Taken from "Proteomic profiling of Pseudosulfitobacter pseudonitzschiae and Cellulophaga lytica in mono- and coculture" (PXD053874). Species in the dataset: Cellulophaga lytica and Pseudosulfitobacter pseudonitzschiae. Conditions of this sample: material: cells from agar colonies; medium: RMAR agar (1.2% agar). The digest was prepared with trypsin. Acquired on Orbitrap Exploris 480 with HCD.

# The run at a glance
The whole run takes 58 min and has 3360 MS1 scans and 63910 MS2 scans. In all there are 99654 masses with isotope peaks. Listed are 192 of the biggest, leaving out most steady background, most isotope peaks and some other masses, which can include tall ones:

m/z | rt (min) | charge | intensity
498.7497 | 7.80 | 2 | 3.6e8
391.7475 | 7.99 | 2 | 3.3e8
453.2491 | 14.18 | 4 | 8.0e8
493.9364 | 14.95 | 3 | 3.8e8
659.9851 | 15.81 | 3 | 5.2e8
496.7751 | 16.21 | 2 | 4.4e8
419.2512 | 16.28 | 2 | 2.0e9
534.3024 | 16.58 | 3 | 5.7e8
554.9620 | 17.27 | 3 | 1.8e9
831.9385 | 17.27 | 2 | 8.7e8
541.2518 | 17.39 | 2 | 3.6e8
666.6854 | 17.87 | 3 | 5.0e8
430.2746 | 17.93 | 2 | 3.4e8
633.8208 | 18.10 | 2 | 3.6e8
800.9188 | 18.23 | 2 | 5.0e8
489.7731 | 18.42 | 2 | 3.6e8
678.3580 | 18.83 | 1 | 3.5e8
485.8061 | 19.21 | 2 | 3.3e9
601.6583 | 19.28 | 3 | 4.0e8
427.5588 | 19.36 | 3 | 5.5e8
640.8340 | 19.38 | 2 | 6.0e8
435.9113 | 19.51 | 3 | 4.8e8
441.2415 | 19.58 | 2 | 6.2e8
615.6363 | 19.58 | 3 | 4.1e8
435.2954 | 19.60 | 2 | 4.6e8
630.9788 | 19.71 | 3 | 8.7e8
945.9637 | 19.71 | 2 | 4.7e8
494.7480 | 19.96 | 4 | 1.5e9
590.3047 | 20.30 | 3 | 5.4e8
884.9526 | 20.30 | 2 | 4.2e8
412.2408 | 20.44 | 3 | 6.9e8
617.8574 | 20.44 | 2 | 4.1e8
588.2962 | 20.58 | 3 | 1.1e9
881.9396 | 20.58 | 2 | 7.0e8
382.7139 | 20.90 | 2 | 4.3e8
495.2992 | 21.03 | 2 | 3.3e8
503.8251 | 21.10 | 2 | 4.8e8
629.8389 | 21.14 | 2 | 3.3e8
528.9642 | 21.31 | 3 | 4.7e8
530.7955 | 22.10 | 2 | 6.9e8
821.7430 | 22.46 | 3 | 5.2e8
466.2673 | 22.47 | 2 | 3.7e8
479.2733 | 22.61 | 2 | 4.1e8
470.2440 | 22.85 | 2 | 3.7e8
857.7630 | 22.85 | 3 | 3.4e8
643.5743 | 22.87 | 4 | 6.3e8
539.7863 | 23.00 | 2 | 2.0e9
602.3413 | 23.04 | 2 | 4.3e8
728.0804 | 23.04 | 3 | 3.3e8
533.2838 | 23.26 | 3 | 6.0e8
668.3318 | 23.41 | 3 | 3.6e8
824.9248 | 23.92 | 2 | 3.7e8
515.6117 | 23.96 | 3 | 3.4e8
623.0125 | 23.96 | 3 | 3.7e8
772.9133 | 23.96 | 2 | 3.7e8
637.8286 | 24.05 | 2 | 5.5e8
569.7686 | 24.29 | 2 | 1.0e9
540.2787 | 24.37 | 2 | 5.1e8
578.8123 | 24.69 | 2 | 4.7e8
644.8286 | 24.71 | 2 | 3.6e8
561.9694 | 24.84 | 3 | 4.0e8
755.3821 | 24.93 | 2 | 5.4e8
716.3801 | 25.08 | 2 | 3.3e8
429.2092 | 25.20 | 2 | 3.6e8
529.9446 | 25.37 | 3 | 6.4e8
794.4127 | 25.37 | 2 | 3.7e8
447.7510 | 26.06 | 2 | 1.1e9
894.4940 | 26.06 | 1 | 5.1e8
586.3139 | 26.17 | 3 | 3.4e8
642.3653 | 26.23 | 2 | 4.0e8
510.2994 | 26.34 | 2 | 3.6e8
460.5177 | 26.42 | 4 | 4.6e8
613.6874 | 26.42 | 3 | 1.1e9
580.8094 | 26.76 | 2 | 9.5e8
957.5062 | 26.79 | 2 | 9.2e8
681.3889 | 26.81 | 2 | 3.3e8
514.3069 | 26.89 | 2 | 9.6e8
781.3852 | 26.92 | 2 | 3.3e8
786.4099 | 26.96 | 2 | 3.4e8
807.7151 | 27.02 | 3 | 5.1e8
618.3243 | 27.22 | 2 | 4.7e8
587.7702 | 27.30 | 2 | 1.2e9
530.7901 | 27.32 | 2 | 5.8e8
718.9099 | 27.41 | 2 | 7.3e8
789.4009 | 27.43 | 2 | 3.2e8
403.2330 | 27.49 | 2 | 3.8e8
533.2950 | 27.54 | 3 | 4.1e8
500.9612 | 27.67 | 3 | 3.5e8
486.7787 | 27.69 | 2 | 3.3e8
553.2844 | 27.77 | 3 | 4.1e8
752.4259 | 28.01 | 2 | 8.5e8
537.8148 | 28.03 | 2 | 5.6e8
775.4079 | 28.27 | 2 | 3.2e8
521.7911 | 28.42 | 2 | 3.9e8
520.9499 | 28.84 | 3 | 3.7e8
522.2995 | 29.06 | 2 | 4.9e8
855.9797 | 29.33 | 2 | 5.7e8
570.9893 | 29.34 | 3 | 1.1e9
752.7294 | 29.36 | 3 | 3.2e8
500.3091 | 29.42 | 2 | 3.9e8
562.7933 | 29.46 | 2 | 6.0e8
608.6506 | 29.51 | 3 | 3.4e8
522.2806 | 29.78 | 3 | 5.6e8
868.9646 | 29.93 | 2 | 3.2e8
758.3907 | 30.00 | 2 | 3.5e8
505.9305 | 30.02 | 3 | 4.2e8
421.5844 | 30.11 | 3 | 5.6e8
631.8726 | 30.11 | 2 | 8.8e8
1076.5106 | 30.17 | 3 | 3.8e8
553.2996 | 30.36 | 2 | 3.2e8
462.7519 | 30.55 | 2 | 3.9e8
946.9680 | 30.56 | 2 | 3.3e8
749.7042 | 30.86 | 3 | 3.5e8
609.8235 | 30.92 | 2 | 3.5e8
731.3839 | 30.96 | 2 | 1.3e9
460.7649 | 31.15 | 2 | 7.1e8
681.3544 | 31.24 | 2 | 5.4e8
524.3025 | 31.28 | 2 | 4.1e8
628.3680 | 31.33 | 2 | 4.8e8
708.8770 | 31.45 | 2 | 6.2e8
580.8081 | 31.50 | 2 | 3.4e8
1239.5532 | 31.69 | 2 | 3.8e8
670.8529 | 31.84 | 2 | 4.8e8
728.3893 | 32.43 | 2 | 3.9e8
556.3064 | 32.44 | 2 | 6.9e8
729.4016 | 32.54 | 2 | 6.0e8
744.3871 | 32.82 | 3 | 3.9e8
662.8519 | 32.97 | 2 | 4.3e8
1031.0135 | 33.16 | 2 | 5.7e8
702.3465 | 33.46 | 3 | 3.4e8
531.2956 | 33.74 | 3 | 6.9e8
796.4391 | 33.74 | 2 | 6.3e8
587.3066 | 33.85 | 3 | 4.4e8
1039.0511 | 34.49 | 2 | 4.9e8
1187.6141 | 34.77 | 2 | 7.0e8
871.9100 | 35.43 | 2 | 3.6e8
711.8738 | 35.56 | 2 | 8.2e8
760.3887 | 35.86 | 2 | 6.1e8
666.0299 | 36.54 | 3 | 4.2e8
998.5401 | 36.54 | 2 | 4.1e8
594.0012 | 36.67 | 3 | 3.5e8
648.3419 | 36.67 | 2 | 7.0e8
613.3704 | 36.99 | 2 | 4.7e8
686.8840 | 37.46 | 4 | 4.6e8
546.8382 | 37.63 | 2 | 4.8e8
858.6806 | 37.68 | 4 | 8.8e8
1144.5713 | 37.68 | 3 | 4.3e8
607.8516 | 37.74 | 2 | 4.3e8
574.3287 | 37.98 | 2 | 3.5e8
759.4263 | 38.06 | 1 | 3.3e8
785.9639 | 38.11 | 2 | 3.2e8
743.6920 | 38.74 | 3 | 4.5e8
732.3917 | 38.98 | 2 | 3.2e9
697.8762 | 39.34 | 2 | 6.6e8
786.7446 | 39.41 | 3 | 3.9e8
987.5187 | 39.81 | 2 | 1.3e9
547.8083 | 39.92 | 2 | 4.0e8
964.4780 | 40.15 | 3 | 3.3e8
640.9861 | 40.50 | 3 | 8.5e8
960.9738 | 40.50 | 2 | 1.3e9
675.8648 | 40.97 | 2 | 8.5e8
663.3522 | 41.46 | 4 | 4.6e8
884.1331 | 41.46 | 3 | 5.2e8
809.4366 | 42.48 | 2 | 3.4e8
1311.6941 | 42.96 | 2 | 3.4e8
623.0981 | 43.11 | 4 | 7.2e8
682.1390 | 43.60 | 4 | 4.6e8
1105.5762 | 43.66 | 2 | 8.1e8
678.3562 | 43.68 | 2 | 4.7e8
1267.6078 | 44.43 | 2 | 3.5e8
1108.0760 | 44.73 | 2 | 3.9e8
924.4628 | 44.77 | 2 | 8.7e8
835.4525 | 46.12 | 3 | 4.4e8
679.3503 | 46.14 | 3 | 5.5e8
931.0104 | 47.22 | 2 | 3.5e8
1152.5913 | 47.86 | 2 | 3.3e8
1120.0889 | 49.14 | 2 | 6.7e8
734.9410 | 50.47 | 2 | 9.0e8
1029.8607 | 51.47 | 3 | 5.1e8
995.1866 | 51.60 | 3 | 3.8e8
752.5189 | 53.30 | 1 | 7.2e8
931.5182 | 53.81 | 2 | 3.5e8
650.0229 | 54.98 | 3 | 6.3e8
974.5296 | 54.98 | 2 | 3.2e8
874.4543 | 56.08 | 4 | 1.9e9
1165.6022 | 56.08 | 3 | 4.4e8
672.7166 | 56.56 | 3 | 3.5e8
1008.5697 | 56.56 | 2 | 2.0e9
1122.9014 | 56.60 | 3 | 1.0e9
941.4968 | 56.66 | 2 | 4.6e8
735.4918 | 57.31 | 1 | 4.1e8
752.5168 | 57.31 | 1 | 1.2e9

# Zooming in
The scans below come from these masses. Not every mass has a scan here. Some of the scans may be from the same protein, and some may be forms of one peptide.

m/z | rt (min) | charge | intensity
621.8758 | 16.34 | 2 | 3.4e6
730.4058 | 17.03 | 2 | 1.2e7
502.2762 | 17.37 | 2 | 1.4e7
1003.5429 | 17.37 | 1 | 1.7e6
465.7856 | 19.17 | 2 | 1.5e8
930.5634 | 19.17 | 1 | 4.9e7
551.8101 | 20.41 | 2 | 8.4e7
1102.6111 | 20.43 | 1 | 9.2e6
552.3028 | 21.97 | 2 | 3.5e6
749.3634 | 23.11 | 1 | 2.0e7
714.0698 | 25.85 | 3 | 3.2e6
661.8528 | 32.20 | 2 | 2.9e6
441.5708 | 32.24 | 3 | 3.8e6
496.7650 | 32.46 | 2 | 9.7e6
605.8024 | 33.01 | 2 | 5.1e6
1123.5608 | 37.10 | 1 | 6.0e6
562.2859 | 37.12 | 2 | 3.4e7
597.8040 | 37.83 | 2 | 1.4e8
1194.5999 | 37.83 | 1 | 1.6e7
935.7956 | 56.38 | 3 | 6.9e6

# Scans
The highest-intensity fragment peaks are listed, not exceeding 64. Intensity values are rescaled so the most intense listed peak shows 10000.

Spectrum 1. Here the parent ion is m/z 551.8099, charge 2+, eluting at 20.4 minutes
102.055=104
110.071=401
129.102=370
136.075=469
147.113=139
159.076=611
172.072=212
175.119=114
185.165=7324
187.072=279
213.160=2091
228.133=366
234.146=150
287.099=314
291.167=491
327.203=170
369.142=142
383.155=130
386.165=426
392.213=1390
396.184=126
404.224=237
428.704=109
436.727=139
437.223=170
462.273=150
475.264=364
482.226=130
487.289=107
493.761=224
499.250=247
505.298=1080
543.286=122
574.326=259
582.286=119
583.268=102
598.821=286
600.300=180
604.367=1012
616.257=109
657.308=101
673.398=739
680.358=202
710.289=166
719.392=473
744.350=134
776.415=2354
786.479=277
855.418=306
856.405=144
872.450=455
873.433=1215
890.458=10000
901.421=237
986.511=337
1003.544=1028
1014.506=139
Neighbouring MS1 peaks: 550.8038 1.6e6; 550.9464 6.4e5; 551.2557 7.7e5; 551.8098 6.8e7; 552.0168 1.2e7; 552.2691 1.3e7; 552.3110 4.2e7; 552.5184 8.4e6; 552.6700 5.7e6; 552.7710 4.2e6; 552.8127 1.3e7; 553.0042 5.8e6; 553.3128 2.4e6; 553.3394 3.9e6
Peak identities: 147.113 y1; 234.146 y2; 291.167 y3; 392.213 y4; 505.298 y5; 604.367 y6; 719.392 y7; 776.415 y8; 890.458 y9; 1003.544 y10; 213.160 b2; 327.203 b3; 499.250 b5; 129.102 y1-H2O; 487.289 y5-H2O; 872.450 y9-H2O; 873.433 y9-NH3; 436.727 y9-H2O++; 437.223 y9-NH3++; 986.511 y10-NH3; 493.761 y10-NH3++; 482.226 b5-NH3; 185.165 a2; 159.076 internal-TG; 172.072 internal-NG; 228.133 internal-IN; 287.099 internal-NGD; 386.165 internal-NGDV
Candidate peptides:
* VINGDVLTGSK (0.99)
Protein: Na(+)-translocating NADH-quinone reductase subunit A (nqrA, F0RB65)
Likely also present: DADGKETEYSADHIVVATGAR, 4+, precursor 552.02. Ions: 175.119 y1; 187.072 b2; 404.224 y4; 475.264 y5; 616.257 b6; 673.398 y7; 786.479 y8

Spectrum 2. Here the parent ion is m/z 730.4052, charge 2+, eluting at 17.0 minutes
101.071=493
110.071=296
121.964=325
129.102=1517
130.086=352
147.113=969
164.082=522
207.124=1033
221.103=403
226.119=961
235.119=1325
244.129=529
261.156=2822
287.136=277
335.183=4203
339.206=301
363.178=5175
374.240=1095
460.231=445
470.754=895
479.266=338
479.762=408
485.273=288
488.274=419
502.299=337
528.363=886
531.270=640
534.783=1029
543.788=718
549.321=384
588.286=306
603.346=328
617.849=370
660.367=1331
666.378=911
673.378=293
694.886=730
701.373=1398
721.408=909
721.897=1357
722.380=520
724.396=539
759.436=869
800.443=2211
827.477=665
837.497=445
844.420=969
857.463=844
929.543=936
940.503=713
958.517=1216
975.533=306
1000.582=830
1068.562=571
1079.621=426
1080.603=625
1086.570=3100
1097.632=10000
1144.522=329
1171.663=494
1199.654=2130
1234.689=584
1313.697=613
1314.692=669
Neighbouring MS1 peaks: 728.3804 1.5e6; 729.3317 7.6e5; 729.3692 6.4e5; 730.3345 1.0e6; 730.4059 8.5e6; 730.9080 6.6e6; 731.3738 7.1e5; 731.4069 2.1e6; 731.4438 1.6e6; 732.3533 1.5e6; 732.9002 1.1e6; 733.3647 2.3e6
Peak identities: 147.113 y1; 261.156 y2; 374.240 y3; 502.299 y4; 603.346 y5; 660.367 y6; 759.436 y7; 929.543 y9; 1000.582 y10; 1097.632 y11; 549.321 y11++; 1234.689 y12; 617.849 y12++; 666.378 y13++; 694.886 y14++; 226.119 b3; 363.178 b4; 460.231 b5; 531.270 b6; 588.286 b7; 701.373 b8; 800.443 b9; 857.463 b10; 958.517 b11; 479.762 b11++; 1086.570 b12; 543.788 b12++; 1199.654 b13; 1313.697 b14; 129.102 y1-H2O; 130.086 y1-NH3; 244.129 y2-NH3; 485.273 y4-NH3; 1079.621 y11-H2O; 1080.603 y11-NH3; 940.503 b11-H2O; 470.754 b11-H2O++; 1068.562 b12-H2O; 534.783 b12-H2O++; 101.071 a2; 335.183 a4; 673.378 a8; 1171.663 a13; 721.897 precursor-NH3++; 207.124 internal-PH-CO; 235.119 internal-PH; 287.136 internal-GTQ; 339.206 internal-PAGL; 110.071 imm. H; 1314.692 b14 13C
Candidate peptides:
* AGPHPAGLVGTQINK (0.99)
Protein: Na(+)-translocating NADH-quinone reductase subunit A (nqrA, F0RB65)

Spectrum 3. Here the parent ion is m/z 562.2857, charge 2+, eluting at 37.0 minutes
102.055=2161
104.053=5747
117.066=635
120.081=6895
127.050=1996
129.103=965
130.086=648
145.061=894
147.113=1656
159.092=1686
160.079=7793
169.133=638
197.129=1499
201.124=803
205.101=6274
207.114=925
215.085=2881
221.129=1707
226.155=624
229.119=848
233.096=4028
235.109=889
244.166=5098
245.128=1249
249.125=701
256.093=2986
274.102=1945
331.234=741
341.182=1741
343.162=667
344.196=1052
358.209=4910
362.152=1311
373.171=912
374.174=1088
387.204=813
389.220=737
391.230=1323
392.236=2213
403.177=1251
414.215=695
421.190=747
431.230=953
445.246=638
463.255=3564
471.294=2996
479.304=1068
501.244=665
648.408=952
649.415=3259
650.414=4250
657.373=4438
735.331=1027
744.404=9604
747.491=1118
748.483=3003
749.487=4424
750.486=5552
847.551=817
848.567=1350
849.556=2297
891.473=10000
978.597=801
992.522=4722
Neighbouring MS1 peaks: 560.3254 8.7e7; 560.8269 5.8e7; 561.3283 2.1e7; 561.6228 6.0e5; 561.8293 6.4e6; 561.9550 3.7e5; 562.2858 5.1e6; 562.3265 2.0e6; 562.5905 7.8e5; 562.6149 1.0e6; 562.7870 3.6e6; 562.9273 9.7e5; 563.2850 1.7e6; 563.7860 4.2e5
Peak identities: 147.113 y1; 244.166 y2; 358.209 y3; 471.294 y4; 657.373 y5; 744.404 y6; 891.473 y7; 992.522 y8; 233.096 b2; 129.103 y1-H2O; 130.086 y1-NH3; 226.155 y2-H2O; 341.182 y3-NH3; 215.085 b2-H2O; 362.152 b3-H2O; 205.101 a2; 207.114 internal-FS-CO; 221.129 internal-TF-CO; 235.109 internal-FS; 249.125 internal-TF; 387.204 internal-SWL; 403.177 internal-FSW-H2O; 414.215 internal-WLN; 421.190 internal-FSW; 501.244 internal-SWLN; 104.053 imm. M; 120.081 imm. F; 159.092 imm. W
Candidate peptides:
* MTFSWLNPK (0.99)
Protein: Na(+)-translocating NADH-quinone reductase subunit A (nqrA, F0RB65)

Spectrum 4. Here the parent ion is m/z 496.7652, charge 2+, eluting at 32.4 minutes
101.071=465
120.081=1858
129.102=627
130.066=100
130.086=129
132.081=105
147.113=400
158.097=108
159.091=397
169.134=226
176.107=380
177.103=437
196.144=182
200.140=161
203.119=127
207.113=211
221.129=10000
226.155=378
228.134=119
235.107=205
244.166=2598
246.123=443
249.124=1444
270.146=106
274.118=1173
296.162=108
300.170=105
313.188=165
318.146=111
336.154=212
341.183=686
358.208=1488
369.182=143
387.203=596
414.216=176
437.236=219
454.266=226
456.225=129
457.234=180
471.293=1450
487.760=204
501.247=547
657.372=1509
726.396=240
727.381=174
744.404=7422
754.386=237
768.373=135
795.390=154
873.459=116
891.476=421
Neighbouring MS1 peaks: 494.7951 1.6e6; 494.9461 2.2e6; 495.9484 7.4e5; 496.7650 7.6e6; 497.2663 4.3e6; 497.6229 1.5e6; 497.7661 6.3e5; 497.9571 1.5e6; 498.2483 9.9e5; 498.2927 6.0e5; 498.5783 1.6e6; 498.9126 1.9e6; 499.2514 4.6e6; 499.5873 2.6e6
Compared with scan 3, this peptide measures about 131.04 Da lighter. Shared peaks include that scan's y1, y2, y3, y4, y5, y6 and y7.
Peak identities: 147.113 y1; 244.166 y2; 358.208 y3; 471.293 y4; 657.372 y5; 744.404 y6; 891.476 y7; 249.124 b2; 336.154 b3; 129.102 y1-H2O; 130.086 y1-NH3; 226.155 y2-H2O; 341.183 y3-NH3; 454.266 y4-NH3; 726.396 y6-H2O; 727.381 y6-NH3; 873.459 y7-H2O; 437.236 y7-H2O++; 318.146 b3-H2O; 221.129 a2; 487.760 precursor-H2O++; 200.140 internal-LN-CO; 207.113 internal-FS-CO; 228.134 internal-LN; 235.107 internal-FS; 246.123 internal-SW-CO; 274.118 internal-SW; 300.170 internal-WL; 387.203 internal-SWL; 414.216 internal-WLN; 501.247 internal-SWLN; 120.081 imm. F; 159.091 imm. W
Candidate peptides:
* TFSWLNPK (0.99)
Protein: Na(+)-translocating NADH-quinone reductase subunit A (nqrA, F0RB65)

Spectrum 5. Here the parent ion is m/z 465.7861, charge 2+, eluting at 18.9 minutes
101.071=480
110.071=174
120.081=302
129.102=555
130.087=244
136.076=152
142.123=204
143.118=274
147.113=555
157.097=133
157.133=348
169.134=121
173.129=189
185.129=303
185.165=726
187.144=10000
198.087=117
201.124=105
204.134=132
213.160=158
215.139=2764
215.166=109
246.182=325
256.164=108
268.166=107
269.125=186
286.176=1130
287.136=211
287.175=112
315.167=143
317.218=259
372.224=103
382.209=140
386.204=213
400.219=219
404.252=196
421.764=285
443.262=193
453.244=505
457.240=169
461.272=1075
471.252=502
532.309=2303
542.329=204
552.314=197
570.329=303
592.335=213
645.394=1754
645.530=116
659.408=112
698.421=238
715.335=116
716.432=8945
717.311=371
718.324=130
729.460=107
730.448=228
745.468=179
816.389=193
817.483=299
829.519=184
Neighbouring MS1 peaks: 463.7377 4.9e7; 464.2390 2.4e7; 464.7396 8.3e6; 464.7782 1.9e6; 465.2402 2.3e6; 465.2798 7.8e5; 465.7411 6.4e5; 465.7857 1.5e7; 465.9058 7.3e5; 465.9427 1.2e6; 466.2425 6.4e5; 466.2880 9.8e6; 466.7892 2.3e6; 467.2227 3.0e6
Peak identities: 147.113 y1; 246.182 y2; 317.218 y3; 404.252 y4; 461.272 y5; 532.309 y6; 645.394 y7; 716.432 y8; 829.519 y9; 215.139 b2; 286.176 b3; 129.102 y1-H2O; 130.087 y1-NH3; 443.262 y5-H2O; 698.421 y8-H2O; 268.166 b3-H2O; 187.144 a2; 157.133 internal-IA-CO; 185.129 internal-IA; 256.164 internal-ALA; 287.136 internal-AGSA; 315.167 internal-GSAV
Candidate peptides:
* TIALAGSAVK (0.99)
Protein: Na(+)-translocating NADH-quinone reductase subunit A (nqrA, F0RB65)

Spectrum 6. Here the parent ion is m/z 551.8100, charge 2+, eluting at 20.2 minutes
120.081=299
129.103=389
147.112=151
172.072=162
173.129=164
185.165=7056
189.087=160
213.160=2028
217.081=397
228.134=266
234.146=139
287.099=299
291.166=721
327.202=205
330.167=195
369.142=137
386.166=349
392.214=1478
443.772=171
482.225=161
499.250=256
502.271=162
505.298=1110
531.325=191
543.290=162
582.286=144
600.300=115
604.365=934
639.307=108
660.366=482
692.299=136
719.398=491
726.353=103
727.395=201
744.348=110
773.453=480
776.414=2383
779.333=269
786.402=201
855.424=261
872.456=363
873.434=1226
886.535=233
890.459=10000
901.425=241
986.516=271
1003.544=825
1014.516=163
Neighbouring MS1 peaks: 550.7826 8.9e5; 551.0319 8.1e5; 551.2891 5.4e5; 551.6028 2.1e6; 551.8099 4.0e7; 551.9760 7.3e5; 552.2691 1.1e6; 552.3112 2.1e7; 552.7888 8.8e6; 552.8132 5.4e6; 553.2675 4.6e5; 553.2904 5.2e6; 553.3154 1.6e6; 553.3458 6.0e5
Same precursor as scan 1 and at about the same time. Recurring here: that scan's y3, y4, y5, y6, y7, y8, y9 and y10.
Peak identities: 147.112 y1; 234.146 y2; 291.166 y3; 392.214 y4; 505.298 y5; 604.365 y6; 719.398 y7; 776.414 y8; 890.459 y9; 1003.544 y10; 502.271 y10++; 213.160 b2; 327.202 b3; 499.250 b5; 129.103 y1-H2O; 872.456 y9-H2O; 873.434 y9-NH3; 986.516 y10-NH3; 482.225 b5-NH3; 185.165 a2; 543.290 precursor-NH3++; 172.072 internal-NG; 228.134 internal-IN; 287.099 internal-NGD; 386.166 internal-NGDV
Candidate peptides:
* VINGDVLTGSK (0.99)
Protein: Na(+)-translocating NADH-quinone reductase subunit A (nqrA, F0RB65)

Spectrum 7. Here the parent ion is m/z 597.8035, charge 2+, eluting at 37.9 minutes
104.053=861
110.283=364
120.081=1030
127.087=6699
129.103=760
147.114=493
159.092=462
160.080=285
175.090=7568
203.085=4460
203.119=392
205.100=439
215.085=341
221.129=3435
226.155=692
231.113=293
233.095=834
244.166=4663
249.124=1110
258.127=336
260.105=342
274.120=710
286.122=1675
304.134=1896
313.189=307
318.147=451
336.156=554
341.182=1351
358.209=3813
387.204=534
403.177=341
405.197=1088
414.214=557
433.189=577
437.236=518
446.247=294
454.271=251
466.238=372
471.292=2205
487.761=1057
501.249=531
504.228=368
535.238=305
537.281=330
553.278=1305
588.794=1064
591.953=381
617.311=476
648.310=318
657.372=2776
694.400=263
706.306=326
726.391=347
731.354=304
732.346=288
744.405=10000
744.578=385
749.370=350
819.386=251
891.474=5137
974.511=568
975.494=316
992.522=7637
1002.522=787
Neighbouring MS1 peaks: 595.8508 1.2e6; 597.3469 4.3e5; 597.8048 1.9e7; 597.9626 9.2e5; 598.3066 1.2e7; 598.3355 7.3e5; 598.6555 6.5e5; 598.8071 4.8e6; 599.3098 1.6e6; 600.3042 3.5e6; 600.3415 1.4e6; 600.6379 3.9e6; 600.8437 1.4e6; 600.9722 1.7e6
Against scan 3, the neutral mass is about 71.04 Da heavier. Recurring here: scan 3's y1, y2, y3, y4, y5, y6, y7 and y8. Shifted by that mass: scan 3's b2 to 304.134 (b3 here).
Peak identities: 147.114 y1; 244.166 y2; 358.209 y3; 471.292 y4; 657.372 y5; 744.405 y6; 891.474 y7; 992.522 y8; 203.085 b2; 304.134 b3; 129.103 y1-H2O; 226.155 y2-H2O; 341.182 y3-NH3; 454.271 y4-NH3; 726.391 y6-H2O; 437.236 y7-H2O++; 974.511 y8-H2O; 975.494 y8-NH3; 487.761 y8-H2O++; 553.278 y9-H2O++; 286.122 b3-H2O; 433.189 b4-H2O; 706.306 b6-H2O; 819.386 b7-H2O; 175.090 a2; 588.794 precursor-H2O++; 205.100 internal-MT-CO; 215.085 internal-MT-H2O; 221.129 internal-TF-CO; 231.113 internal-TF-H2O; 233.095 internal-MT; 249.124 internal-TF; 274.120 internal-SW; 318.147 internal-TFS-H2O; 336.156 internal-TFS; 387.204 internal-SWL; 414.214 internal-WLN; 501.249 internal-SWLN; 104.053 imm. M; 120.081 imm. F; 159.092 imm. W
Candidate peptides:
* AMTFSWLNPK (0.99)
Protein: Na(+)-translocating NADH-quinone reductase subunit A (nqrA, F0RB65)

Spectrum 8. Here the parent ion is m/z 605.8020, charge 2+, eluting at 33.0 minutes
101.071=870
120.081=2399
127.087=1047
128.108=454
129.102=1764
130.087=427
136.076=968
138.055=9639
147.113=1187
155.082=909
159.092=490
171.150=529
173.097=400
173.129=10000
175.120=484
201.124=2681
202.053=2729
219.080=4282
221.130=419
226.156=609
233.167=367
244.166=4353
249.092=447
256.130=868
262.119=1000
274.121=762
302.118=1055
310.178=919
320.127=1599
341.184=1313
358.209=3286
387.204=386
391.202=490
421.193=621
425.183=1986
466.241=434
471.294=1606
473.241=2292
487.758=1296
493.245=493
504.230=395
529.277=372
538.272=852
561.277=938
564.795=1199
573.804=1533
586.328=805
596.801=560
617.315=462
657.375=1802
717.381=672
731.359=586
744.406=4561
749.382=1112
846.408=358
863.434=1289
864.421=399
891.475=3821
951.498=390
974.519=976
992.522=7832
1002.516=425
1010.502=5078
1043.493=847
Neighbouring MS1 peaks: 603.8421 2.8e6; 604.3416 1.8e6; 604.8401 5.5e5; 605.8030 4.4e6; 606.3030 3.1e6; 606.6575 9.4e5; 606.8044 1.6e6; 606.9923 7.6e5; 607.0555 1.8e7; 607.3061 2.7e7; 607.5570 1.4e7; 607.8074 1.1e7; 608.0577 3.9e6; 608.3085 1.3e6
Relative to scan 7, the neutral mass is about 16.00 Da heavier. Shared peaks include that scan's y1, y2, y3, y4, y5, y6, y7 and y8. Shifted by that mass: that scan's b2 to 219.080, b3 to 320.127.
Peak identities: 147.113 y1; 244.166 y2; 358.209 y3; 471.294 y4; 657.375 y5; 744.406 y6; 891.475 y7; 992.522 y8; 219.080 b2; 320.127 b3; 129.102 y1-H2O; 130.087 y1-NH3; 226.156 y2-H2O; 341.184 y3-NH3; 974.519 y8-H2O; 487.758 y8-H2O++; 561.277 y9-H2O++; 155.082 b2-CH4SO; 256.130 b3-CH4SO; 302.118 b3-H2O; 573.804 precursor-CH4SO++; 596.801 precursor-H2O++; 249.092 internal-M[Oxidation]T; 274.121 internal-SW; 387.204 internal-SWL; 120.081 imm. F; 159.092 imm. W
Candidate peptides:
* AM[Oxidation]TFSWLNPK (0.99)
Protein: Na(+)-translocating NADH-quinone reductase subunit A (nqrA, F0RB65)

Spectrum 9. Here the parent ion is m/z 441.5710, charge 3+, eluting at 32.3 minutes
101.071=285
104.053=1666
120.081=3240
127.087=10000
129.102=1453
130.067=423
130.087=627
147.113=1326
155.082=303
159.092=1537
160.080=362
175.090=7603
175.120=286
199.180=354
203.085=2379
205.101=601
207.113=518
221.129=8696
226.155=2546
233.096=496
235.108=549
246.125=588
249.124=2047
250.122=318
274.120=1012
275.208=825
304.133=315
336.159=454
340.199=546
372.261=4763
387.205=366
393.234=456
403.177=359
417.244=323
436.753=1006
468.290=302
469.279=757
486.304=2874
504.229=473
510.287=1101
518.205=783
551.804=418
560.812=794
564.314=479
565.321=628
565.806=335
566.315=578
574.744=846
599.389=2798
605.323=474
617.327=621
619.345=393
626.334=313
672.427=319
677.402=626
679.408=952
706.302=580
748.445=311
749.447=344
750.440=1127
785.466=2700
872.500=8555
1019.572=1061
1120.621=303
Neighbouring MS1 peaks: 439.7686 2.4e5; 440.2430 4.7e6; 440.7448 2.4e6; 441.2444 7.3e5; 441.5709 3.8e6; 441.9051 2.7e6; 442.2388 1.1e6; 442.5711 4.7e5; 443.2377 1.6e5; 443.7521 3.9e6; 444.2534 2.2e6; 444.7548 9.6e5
Against scan 7, this peptide measures about 128.10 Da heavier. Shared peaks include that scan's b2, b3 and y1. Shifted by that mass: that scan's y2 to 372.261 (y3 here), y3 to 486.304 (y4 here), y4 to 599.389 (y5 here), y5 to 785.466 (y6 here), y6 to 872.500 (y7 here).
Peak identities: 147.113 y1; 275.208 y2; 372.261 y3; 486.304 y4; 599.389 y5; 785.466 y6; 393.234 y6++; 872.500 y7; 436.753 y7++; 1019.572 y8; 510.287 y8++; 1120.621 y9; 560.812 y9++; 626.334 y10++; 203.085 b2; 304.133 b3; 129.102 y1-H2O; 130.087 y1-NH3; 469.279 y4-NH3; 551.804 y9-H2O++; 617.327 y10-H2O++; 706.302 b6-H2O; 175.090 a2; 205.101 internal-MT-CO; 207.113 internal-FS-CO; 221.129 internal-TF-CO; 226.155 internal-PK; 233.096 internal-MT; 235.108 internal-FS; 246.125 internal-SW-CO; 249.124 internal-TF; 274.120 internal-SW; 336.159 internal-TFS; 340.199 internal-NPK; 387.205 internal-SWL; 104.053 imm. M; 120.081 imm. F; 159.092 imm. W
Candidate peptides:
* AMTFSWLNPKK (0.99)
Protein: Na(+)-translocating NADH-quinone reductase subunit A (nqrA, F0RB65)

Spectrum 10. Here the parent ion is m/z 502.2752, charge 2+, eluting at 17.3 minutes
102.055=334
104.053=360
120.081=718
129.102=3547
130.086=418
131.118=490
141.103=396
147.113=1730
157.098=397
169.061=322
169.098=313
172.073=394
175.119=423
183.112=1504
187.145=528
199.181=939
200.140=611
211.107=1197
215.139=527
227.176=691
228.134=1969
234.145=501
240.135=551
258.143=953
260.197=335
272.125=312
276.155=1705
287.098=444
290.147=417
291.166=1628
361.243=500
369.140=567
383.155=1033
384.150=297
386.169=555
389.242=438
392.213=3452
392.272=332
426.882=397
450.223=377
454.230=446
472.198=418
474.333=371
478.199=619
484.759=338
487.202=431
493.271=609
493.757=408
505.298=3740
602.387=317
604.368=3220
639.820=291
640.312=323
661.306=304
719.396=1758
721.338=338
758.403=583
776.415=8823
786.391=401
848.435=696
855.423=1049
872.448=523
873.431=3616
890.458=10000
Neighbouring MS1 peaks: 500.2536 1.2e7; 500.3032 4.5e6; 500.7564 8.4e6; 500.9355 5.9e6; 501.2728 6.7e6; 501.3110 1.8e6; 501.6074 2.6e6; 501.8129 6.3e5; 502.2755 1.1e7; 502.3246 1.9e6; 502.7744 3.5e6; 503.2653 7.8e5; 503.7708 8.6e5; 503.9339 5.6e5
Against scan 1, this peptide measures about 99.07 Da lighter. Shared peaks include scan 1's y2, y3, y4, y5, y6, y7, y8 and y9. Shifted by that mass: scan 1's b3 to 228.134 (b2 here).
Peak identities: 147.113 y1; 234.145 y2; 291.166 y3; 392.213 y4; 505.298 y5; 604.368 y6; 719.396 y7; 776.415 y8; 890.458 y9; 228.134 b2; 129.102 y1-H2O; 130.086 y1-NH3; 758.403 y8-H2O; 872.448 y9-H2O; 873.431 y9-NH3; 211.107 b2-NH3; 383.155 b4-NH3; 200.140 a2; 493.271 precursor-H2O++; 493.757 precursor-NH3++; 172.073 internal-NG; 187.145 internal-LT-CO; 215.139 internal-LT; 272.125 internal-GDV; 287.098 internal-NGD; 386.169 internal-NGDV
Candidate peptides:
* INGDVLTGSK (0.99)
Protein: Na(+)-translocating NADH-quinone reductase subunit A (nqrA, F0RB65)

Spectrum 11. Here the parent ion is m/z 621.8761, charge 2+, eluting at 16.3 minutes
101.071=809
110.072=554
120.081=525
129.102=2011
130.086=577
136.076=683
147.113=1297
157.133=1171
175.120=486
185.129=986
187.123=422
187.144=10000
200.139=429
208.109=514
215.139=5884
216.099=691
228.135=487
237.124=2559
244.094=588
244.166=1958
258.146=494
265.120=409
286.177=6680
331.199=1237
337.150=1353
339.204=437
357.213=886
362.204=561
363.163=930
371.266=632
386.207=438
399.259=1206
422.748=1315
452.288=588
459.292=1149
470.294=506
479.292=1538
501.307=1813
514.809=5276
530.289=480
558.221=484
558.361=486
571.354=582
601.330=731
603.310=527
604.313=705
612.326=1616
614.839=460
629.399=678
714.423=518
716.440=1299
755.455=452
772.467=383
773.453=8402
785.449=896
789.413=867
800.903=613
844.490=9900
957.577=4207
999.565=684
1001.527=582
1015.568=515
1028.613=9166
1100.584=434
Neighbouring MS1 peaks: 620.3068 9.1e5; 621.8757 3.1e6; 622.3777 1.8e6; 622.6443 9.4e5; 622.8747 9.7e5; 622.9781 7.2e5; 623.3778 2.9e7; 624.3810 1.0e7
Relative to scan 5, this peptide measures about 312.18 Da heavier. Recurring here: that scan's b2, b3 and y1. Moved by the same mass: that scan's y2 to 558.361 (y5 here), y3 to 629.399 (y6 here), y5 to 773.453 (y8 here), y6 to 844.490 (y9 here), y7 to 957.577 (y10 here).
Peak identities: 147.113 y1; 244.166 y2; 331.199 y3; 459.292 y4; 558.361 y5; 629.399 y6; 773.453 y8; 844.490 y9; 422.748 y9++; 957.577 y10; 479.292 y10++; 1028.613 y11; 514.809 y11++; 571.354 y12++; 215.139 b2; 286.177 b3; 399.259 b4; 470.294 b5; 129.102 y1-H2O; 130.086 y1-NH3; 452.288 b5-H2O; 187.144 a2; 371.266 a4; 157.133 internal-IA-CO; 185.129 internal-IA; 216.099 internal-AGS; 258.146 internal-SAV
Candidate peptides:
* TIALAGSAVKSPK (0.99)
Protein: Na(+)-translocating NADH-quinone reductase subunit A (nqrA, F0RB65)

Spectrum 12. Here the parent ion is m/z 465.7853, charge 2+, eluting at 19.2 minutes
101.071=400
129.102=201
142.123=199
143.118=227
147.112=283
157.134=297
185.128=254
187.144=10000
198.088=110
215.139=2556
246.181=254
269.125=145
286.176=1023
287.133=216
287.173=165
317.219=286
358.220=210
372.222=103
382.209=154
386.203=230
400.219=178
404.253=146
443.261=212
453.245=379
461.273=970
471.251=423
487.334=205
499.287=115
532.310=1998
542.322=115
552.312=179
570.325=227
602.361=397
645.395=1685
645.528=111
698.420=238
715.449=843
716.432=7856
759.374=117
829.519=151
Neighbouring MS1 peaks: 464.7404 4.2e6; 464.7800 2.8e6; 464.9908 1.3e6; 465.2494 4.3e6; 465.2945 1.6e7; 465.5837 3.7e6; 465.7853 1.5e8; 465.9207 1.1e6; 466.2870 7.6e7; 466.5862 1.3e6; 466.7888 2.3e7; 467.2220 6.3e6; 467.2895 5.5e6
The same precursor as scan 5 and at about the same time. Recurring here: scan 5's y2, y3, y4, y5, y6, y7, y8 and y9.
Peak identities: 147.112 y1; 246.181 y2; 317.219 y3; 404.253 y4; 461.273 y5; 532.310 y6; 645.395 y7; 716.432 y8; 829.519 y9; 215.139 b2; 286.176 b3; 129.102 y1-H2O; 443.261 y5-H2O; 698.420 y8-H2O; 187.144 a2; 157.134 internal-IA-CO; 185.128 internal-IA; 287.133 internal-AGSA
Candidate peptides:
* TIALAGSAVK (0.99)
Protein: Na(+)-translocating NADH-quinone reductase subunit A (nqrA, F0RB65)

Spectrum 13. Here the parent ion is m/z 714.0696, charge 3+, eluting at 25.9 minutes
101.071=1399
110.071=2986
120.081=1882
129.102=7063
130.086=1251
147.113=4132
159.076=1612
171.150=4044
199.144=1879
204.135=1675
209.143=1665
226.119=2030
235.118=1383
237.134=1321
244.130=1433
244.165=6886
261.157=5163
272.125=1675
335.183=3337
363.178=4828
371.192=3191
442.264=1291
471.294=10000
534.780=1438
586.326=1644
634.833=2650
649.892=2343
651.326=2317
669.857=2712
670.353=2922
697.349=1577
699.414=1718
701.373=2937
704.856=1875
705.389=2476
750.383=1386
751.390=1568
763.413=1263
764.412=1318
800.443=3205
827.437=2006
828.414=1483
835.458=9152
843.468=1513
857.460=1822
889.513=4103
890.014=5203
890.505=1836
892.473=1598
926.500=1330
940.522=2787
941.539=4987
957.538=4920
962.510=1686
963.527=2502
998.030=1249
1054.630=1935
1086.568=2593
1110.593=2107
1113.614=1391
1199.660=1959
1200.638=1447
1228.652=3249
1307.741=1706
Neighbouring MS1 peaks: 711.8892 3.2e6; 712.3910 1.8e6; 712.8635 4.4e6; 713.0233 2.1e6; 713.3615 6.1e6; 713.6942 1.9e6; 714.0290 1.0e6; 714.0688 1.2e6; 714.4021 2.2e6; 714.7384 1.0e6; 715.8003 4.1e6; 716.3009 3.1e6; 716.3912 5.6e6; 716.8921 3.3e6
Relative to scan 2, the neutral mass is about 680.39 Da heavier. Shared peaks include scan 2's b4, b8, b9, b10, b12, b13, y1 and y2. Shifted by that mass, divided by the ion's charge: scan 2's y3 to 1054.630 (y9 here), y11++ to 889.513 (y17++ here).
Peak identities: 147.113 y1; 261.157 y2; 471.294 y4; 586.326 y5; 699.414 y6; 941.539 y8; 1054.630 y9; 889.513 y17++; 226.119 b3; 363.178 b4; 701.373 b8; 800.443 b9; 857.460 b10; 1086.568 b12; 1199.660 b13; 835.458 b17++; 940.522 b19++; 129.102 y1-H2O; 130.086 y1-NH3; 244.130 y2-NH3; 534.780 b12-H2O++; 101.071 a2; 335.183 a4; 159.076 internal-GT; 235.118 internal-PH; 110.071 imm. H; 890.014 y17++ 13C
Candidate peptides:
* AGPHPAGLVGTQINKIDPINK (0.99)
Protein: Na(+)-translocating NADH-quinone reductase subunit A (nqrA, F0RB65)

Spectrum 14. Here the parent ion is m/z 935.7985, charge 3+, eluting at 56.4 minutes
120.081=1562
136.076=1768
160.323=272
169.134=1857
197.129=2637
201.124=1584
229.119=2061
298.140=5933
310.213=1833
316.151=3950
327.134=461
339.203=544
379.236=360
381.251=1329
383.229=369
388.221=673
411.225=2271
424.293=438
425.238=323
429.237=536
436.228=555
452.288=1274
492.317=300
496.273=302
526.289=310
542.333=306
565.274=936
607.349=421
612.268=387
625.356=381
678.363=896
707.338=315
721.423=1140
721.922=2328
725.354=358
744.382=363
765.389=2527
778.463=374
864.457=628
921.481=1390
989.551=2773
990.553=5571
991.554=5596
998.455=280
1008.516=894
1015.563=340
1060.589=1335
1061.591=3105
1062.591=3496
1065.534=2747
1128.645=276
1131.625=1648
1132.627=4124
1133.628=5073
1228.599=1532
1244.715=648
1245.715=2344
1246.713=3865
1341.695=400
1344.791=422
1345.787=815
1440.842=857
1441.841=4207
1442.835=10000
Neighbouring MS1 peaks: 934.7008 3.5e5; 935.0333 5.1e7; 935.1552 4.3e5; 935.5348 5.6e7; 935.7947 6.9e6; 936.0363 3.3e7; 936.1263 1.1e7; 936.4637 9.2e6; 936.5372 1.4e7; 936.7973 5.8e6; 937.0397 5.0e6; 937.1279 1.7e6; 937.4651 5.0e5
Peak identities: 436.228 y3; 565.274 y4; 678.363 y5; 765.389 y6; 864.457 y7; 921.481 y8; 1008.516 y9; 1065.534 y10; 1228.599 y11; 1341.695 y12; 327.134 b2; 612.268 b5-H2O; 725.354 b6-H2O; 998.455 b9-H2O; 120.081 imm. F; 136.076 imm. Y
Candidate peptides:
* YYTTTIGSEISTFLYGSGVSIENFR (0.90)
Protein: Na(+)-translocating NADH-quinone reductase subunit A (nqrA, F0RB65)
Likely also present: DLSLPVIAAPMFLISGPK, 2+, precursor 935.03. Ions: 229.119 b2; 316.151 b3; 388.221 y4; 429.237 b4; 526.289 b5; 625.356 b6; 989.551 y9; 1060.589 y10; 1131.625 y11; 1244.715 y12

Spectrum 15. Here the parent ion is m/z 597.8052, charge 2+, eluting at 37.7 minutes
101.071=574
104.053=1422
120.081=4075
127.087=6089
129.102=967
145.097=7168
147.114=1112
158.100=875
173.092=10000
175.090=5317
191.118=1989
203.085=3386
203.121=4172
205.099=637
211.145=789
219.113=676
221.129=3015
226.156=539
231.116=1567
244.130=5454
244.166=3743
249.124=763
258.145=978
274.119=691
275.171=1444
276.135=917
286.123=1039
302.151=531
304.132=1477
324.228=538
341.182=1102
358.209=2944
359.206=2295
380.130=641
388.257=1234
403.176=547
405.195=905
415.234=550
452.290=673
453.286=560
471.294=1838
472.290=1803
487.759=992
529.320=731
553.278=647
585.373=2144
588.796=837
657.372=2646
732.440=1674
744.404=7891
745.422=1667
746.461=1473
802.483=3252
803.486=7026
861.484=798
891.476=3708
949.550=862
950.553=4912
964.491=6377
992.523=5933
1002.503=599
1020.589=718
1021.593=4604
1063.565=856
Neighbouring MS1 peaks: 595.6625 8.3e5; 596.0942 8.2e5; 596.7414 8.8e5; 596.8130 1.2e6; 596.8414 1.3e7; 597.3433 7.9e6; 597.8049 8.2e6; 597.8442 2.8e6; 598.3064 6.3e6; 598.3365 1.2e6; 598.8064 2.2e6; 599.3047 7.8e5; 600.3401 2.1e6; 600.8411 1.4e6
Same precursor as scan 7 and at about the same time. Recurring here: that scan's y1, y2, y3, y4, y5, y6, y7 and y8.
Peak identities: 147.114 y1; 244.166 y2; 358.209 y3; 471.294 y4; 657.372 y5; 744.404 y6; 891.476 y7; 992.523 y8; 203.085 b2; 304.132 b3; 129.102 y1-H2O; 226.156 y2-H2O; 341.182 y3-NH3; 453.286 y4-H2O; 487.759 y8-H2O++; 553.278 y9-H2O++; 286.123 b3-H2O; 175.090 a2; 276.135 a3; 588.796 precursor-H2O++; 104.053 imm. M; 120.081 imm. F
Candidate peptides:
* AMTFSWLNPK (0.99)
Protein: Na(+)-translocating NADH-quinone reductase subunit A (nqrA, F0RB65)
Likely also present: TAAFGFPLIQK, 2+, precursor 596.84. Ions: 173.092 b2; 244.130 b3; 275.171 y2; 388.257 y3; 802.483 y7; 949.550 y8; 1020.589 y9

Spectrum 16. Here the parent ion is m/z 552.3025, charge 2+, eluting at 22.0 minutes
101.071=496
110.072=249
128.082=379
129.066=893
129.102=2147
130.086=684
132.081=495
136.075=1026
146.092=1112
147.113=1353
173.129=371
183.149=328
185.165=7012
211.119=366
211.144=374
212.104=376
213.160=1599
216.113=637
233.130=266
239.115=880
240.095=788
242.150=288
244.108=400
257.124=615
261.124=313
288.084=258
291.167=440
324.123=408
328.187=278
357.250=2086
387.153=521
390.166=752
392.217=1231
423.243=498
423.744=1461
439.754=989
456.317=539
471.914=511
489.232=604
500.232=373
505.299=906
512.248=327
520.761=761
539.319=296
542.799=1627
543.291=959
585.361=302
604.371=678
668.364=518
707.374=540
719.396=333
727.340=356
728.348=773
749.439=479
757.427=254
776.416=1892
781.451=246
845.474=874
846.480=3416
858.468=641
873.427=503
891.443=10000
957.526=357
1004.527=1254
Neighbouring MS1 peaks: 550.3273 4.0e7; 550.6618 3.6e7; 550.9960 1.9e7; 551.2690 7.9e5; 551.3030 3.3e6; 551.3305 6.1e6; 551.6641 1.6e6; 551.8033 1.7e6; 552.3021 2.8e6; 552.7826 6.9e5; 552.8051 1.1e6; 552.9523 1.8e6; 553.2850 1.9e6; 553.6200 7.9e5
Relative to scan 6, this peptide measures about 0.99 Da heavier. The peaks in common include that scan's b2, y1, y3, y4, y5, y6, y7 and y8. Moved by the same mass: that scan's b3 to 328.187, b5 to 500.232, y9 to 891.443, y10 to 1004.527.
Peak identities: 147.113 y1; 291.167 y3; 392.217 y4; 505.299 y5; 604.371 y6; 719.396 y7; 776.416 y8; 891.443 y9; 1004.527 y10; 213.160 b2; 328.187 b3; 500.232 b5; 129.102 y1-H2O; 130.086 y1-NH3; 873.427 y9-H2O; 185.165 a2; 543.291 precursor-H2O++; 288.084 internal-N[Deamidated]GD; 387.153 internal-N[Deamidated]GDV
Candidate peptides:
* VIN[Deamidated]GDVLTGSK (0.99)
Protein: Na(+)-translocating NADH-quinone reductase subunit A (nqrA, F0RB65)

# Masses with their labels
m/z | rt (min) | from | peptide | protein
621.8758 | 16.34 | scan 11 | TIALAGSAVKSPK | nqrA
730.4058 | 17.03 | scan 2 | AGPHPAGLVGTQINK | nqrA
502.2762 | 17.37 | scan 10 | INGDVLTGSK | nqrA
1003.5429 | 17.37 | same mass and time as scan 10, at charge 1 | INGDVLTGSK | nqrA
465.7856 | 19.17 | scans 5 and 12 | TIALAGSAVK | nqrA
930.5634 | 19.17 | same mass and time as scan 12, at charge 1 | TIALAGSAVK | nqrA
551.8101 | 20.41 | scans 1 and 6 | VINGDVLTGSK | nqrA
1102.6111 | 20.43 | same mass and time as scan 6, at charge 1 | VINGDVLTGSK | nqrA
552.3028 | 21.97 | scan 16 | VIN[Deamidated]GDVLTGSK | nqrA
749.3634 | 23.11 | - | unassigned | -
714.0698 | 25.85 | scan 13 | AGPHPAGLVGTQINKIDPINK | nqrA
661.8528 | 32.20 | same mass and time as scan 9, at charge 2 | AMTFSWLNPKK | nqrA
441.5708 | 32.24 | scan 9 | AMTFSWLNPKK | nqrA
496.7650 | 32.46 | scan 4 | TFSWLNPK | nqrA
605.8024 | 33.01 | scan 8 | AM[Oxidation]TFSWLNPK | nqrA
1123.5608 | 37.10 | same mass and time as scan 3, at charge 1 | MTFSWLNPK | nqrA
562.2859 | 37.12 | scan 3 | MTFSWLNPK | nqrA
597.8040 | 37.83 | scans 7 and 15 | AMTFSWLNPK | nqrA
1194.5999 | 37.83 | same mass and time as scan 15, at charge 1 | AMTFSWLNPK | nqrA
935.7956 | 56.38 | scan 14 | YYTTTIGSEISTFLYGSGVSIENFR | nqrA

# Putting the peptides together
- Scans 1, 2, 3, 4, 5, 6, 7, 8, 9, 10, 11, 12, 13, 14, 15 and 16: 11 peptides of Na(+)-translocating NADH-quinone reductase subunit A (nqrA, F0RB65). These scans cover residues 213-233, 262-310 and 351-361 of its 449 residues.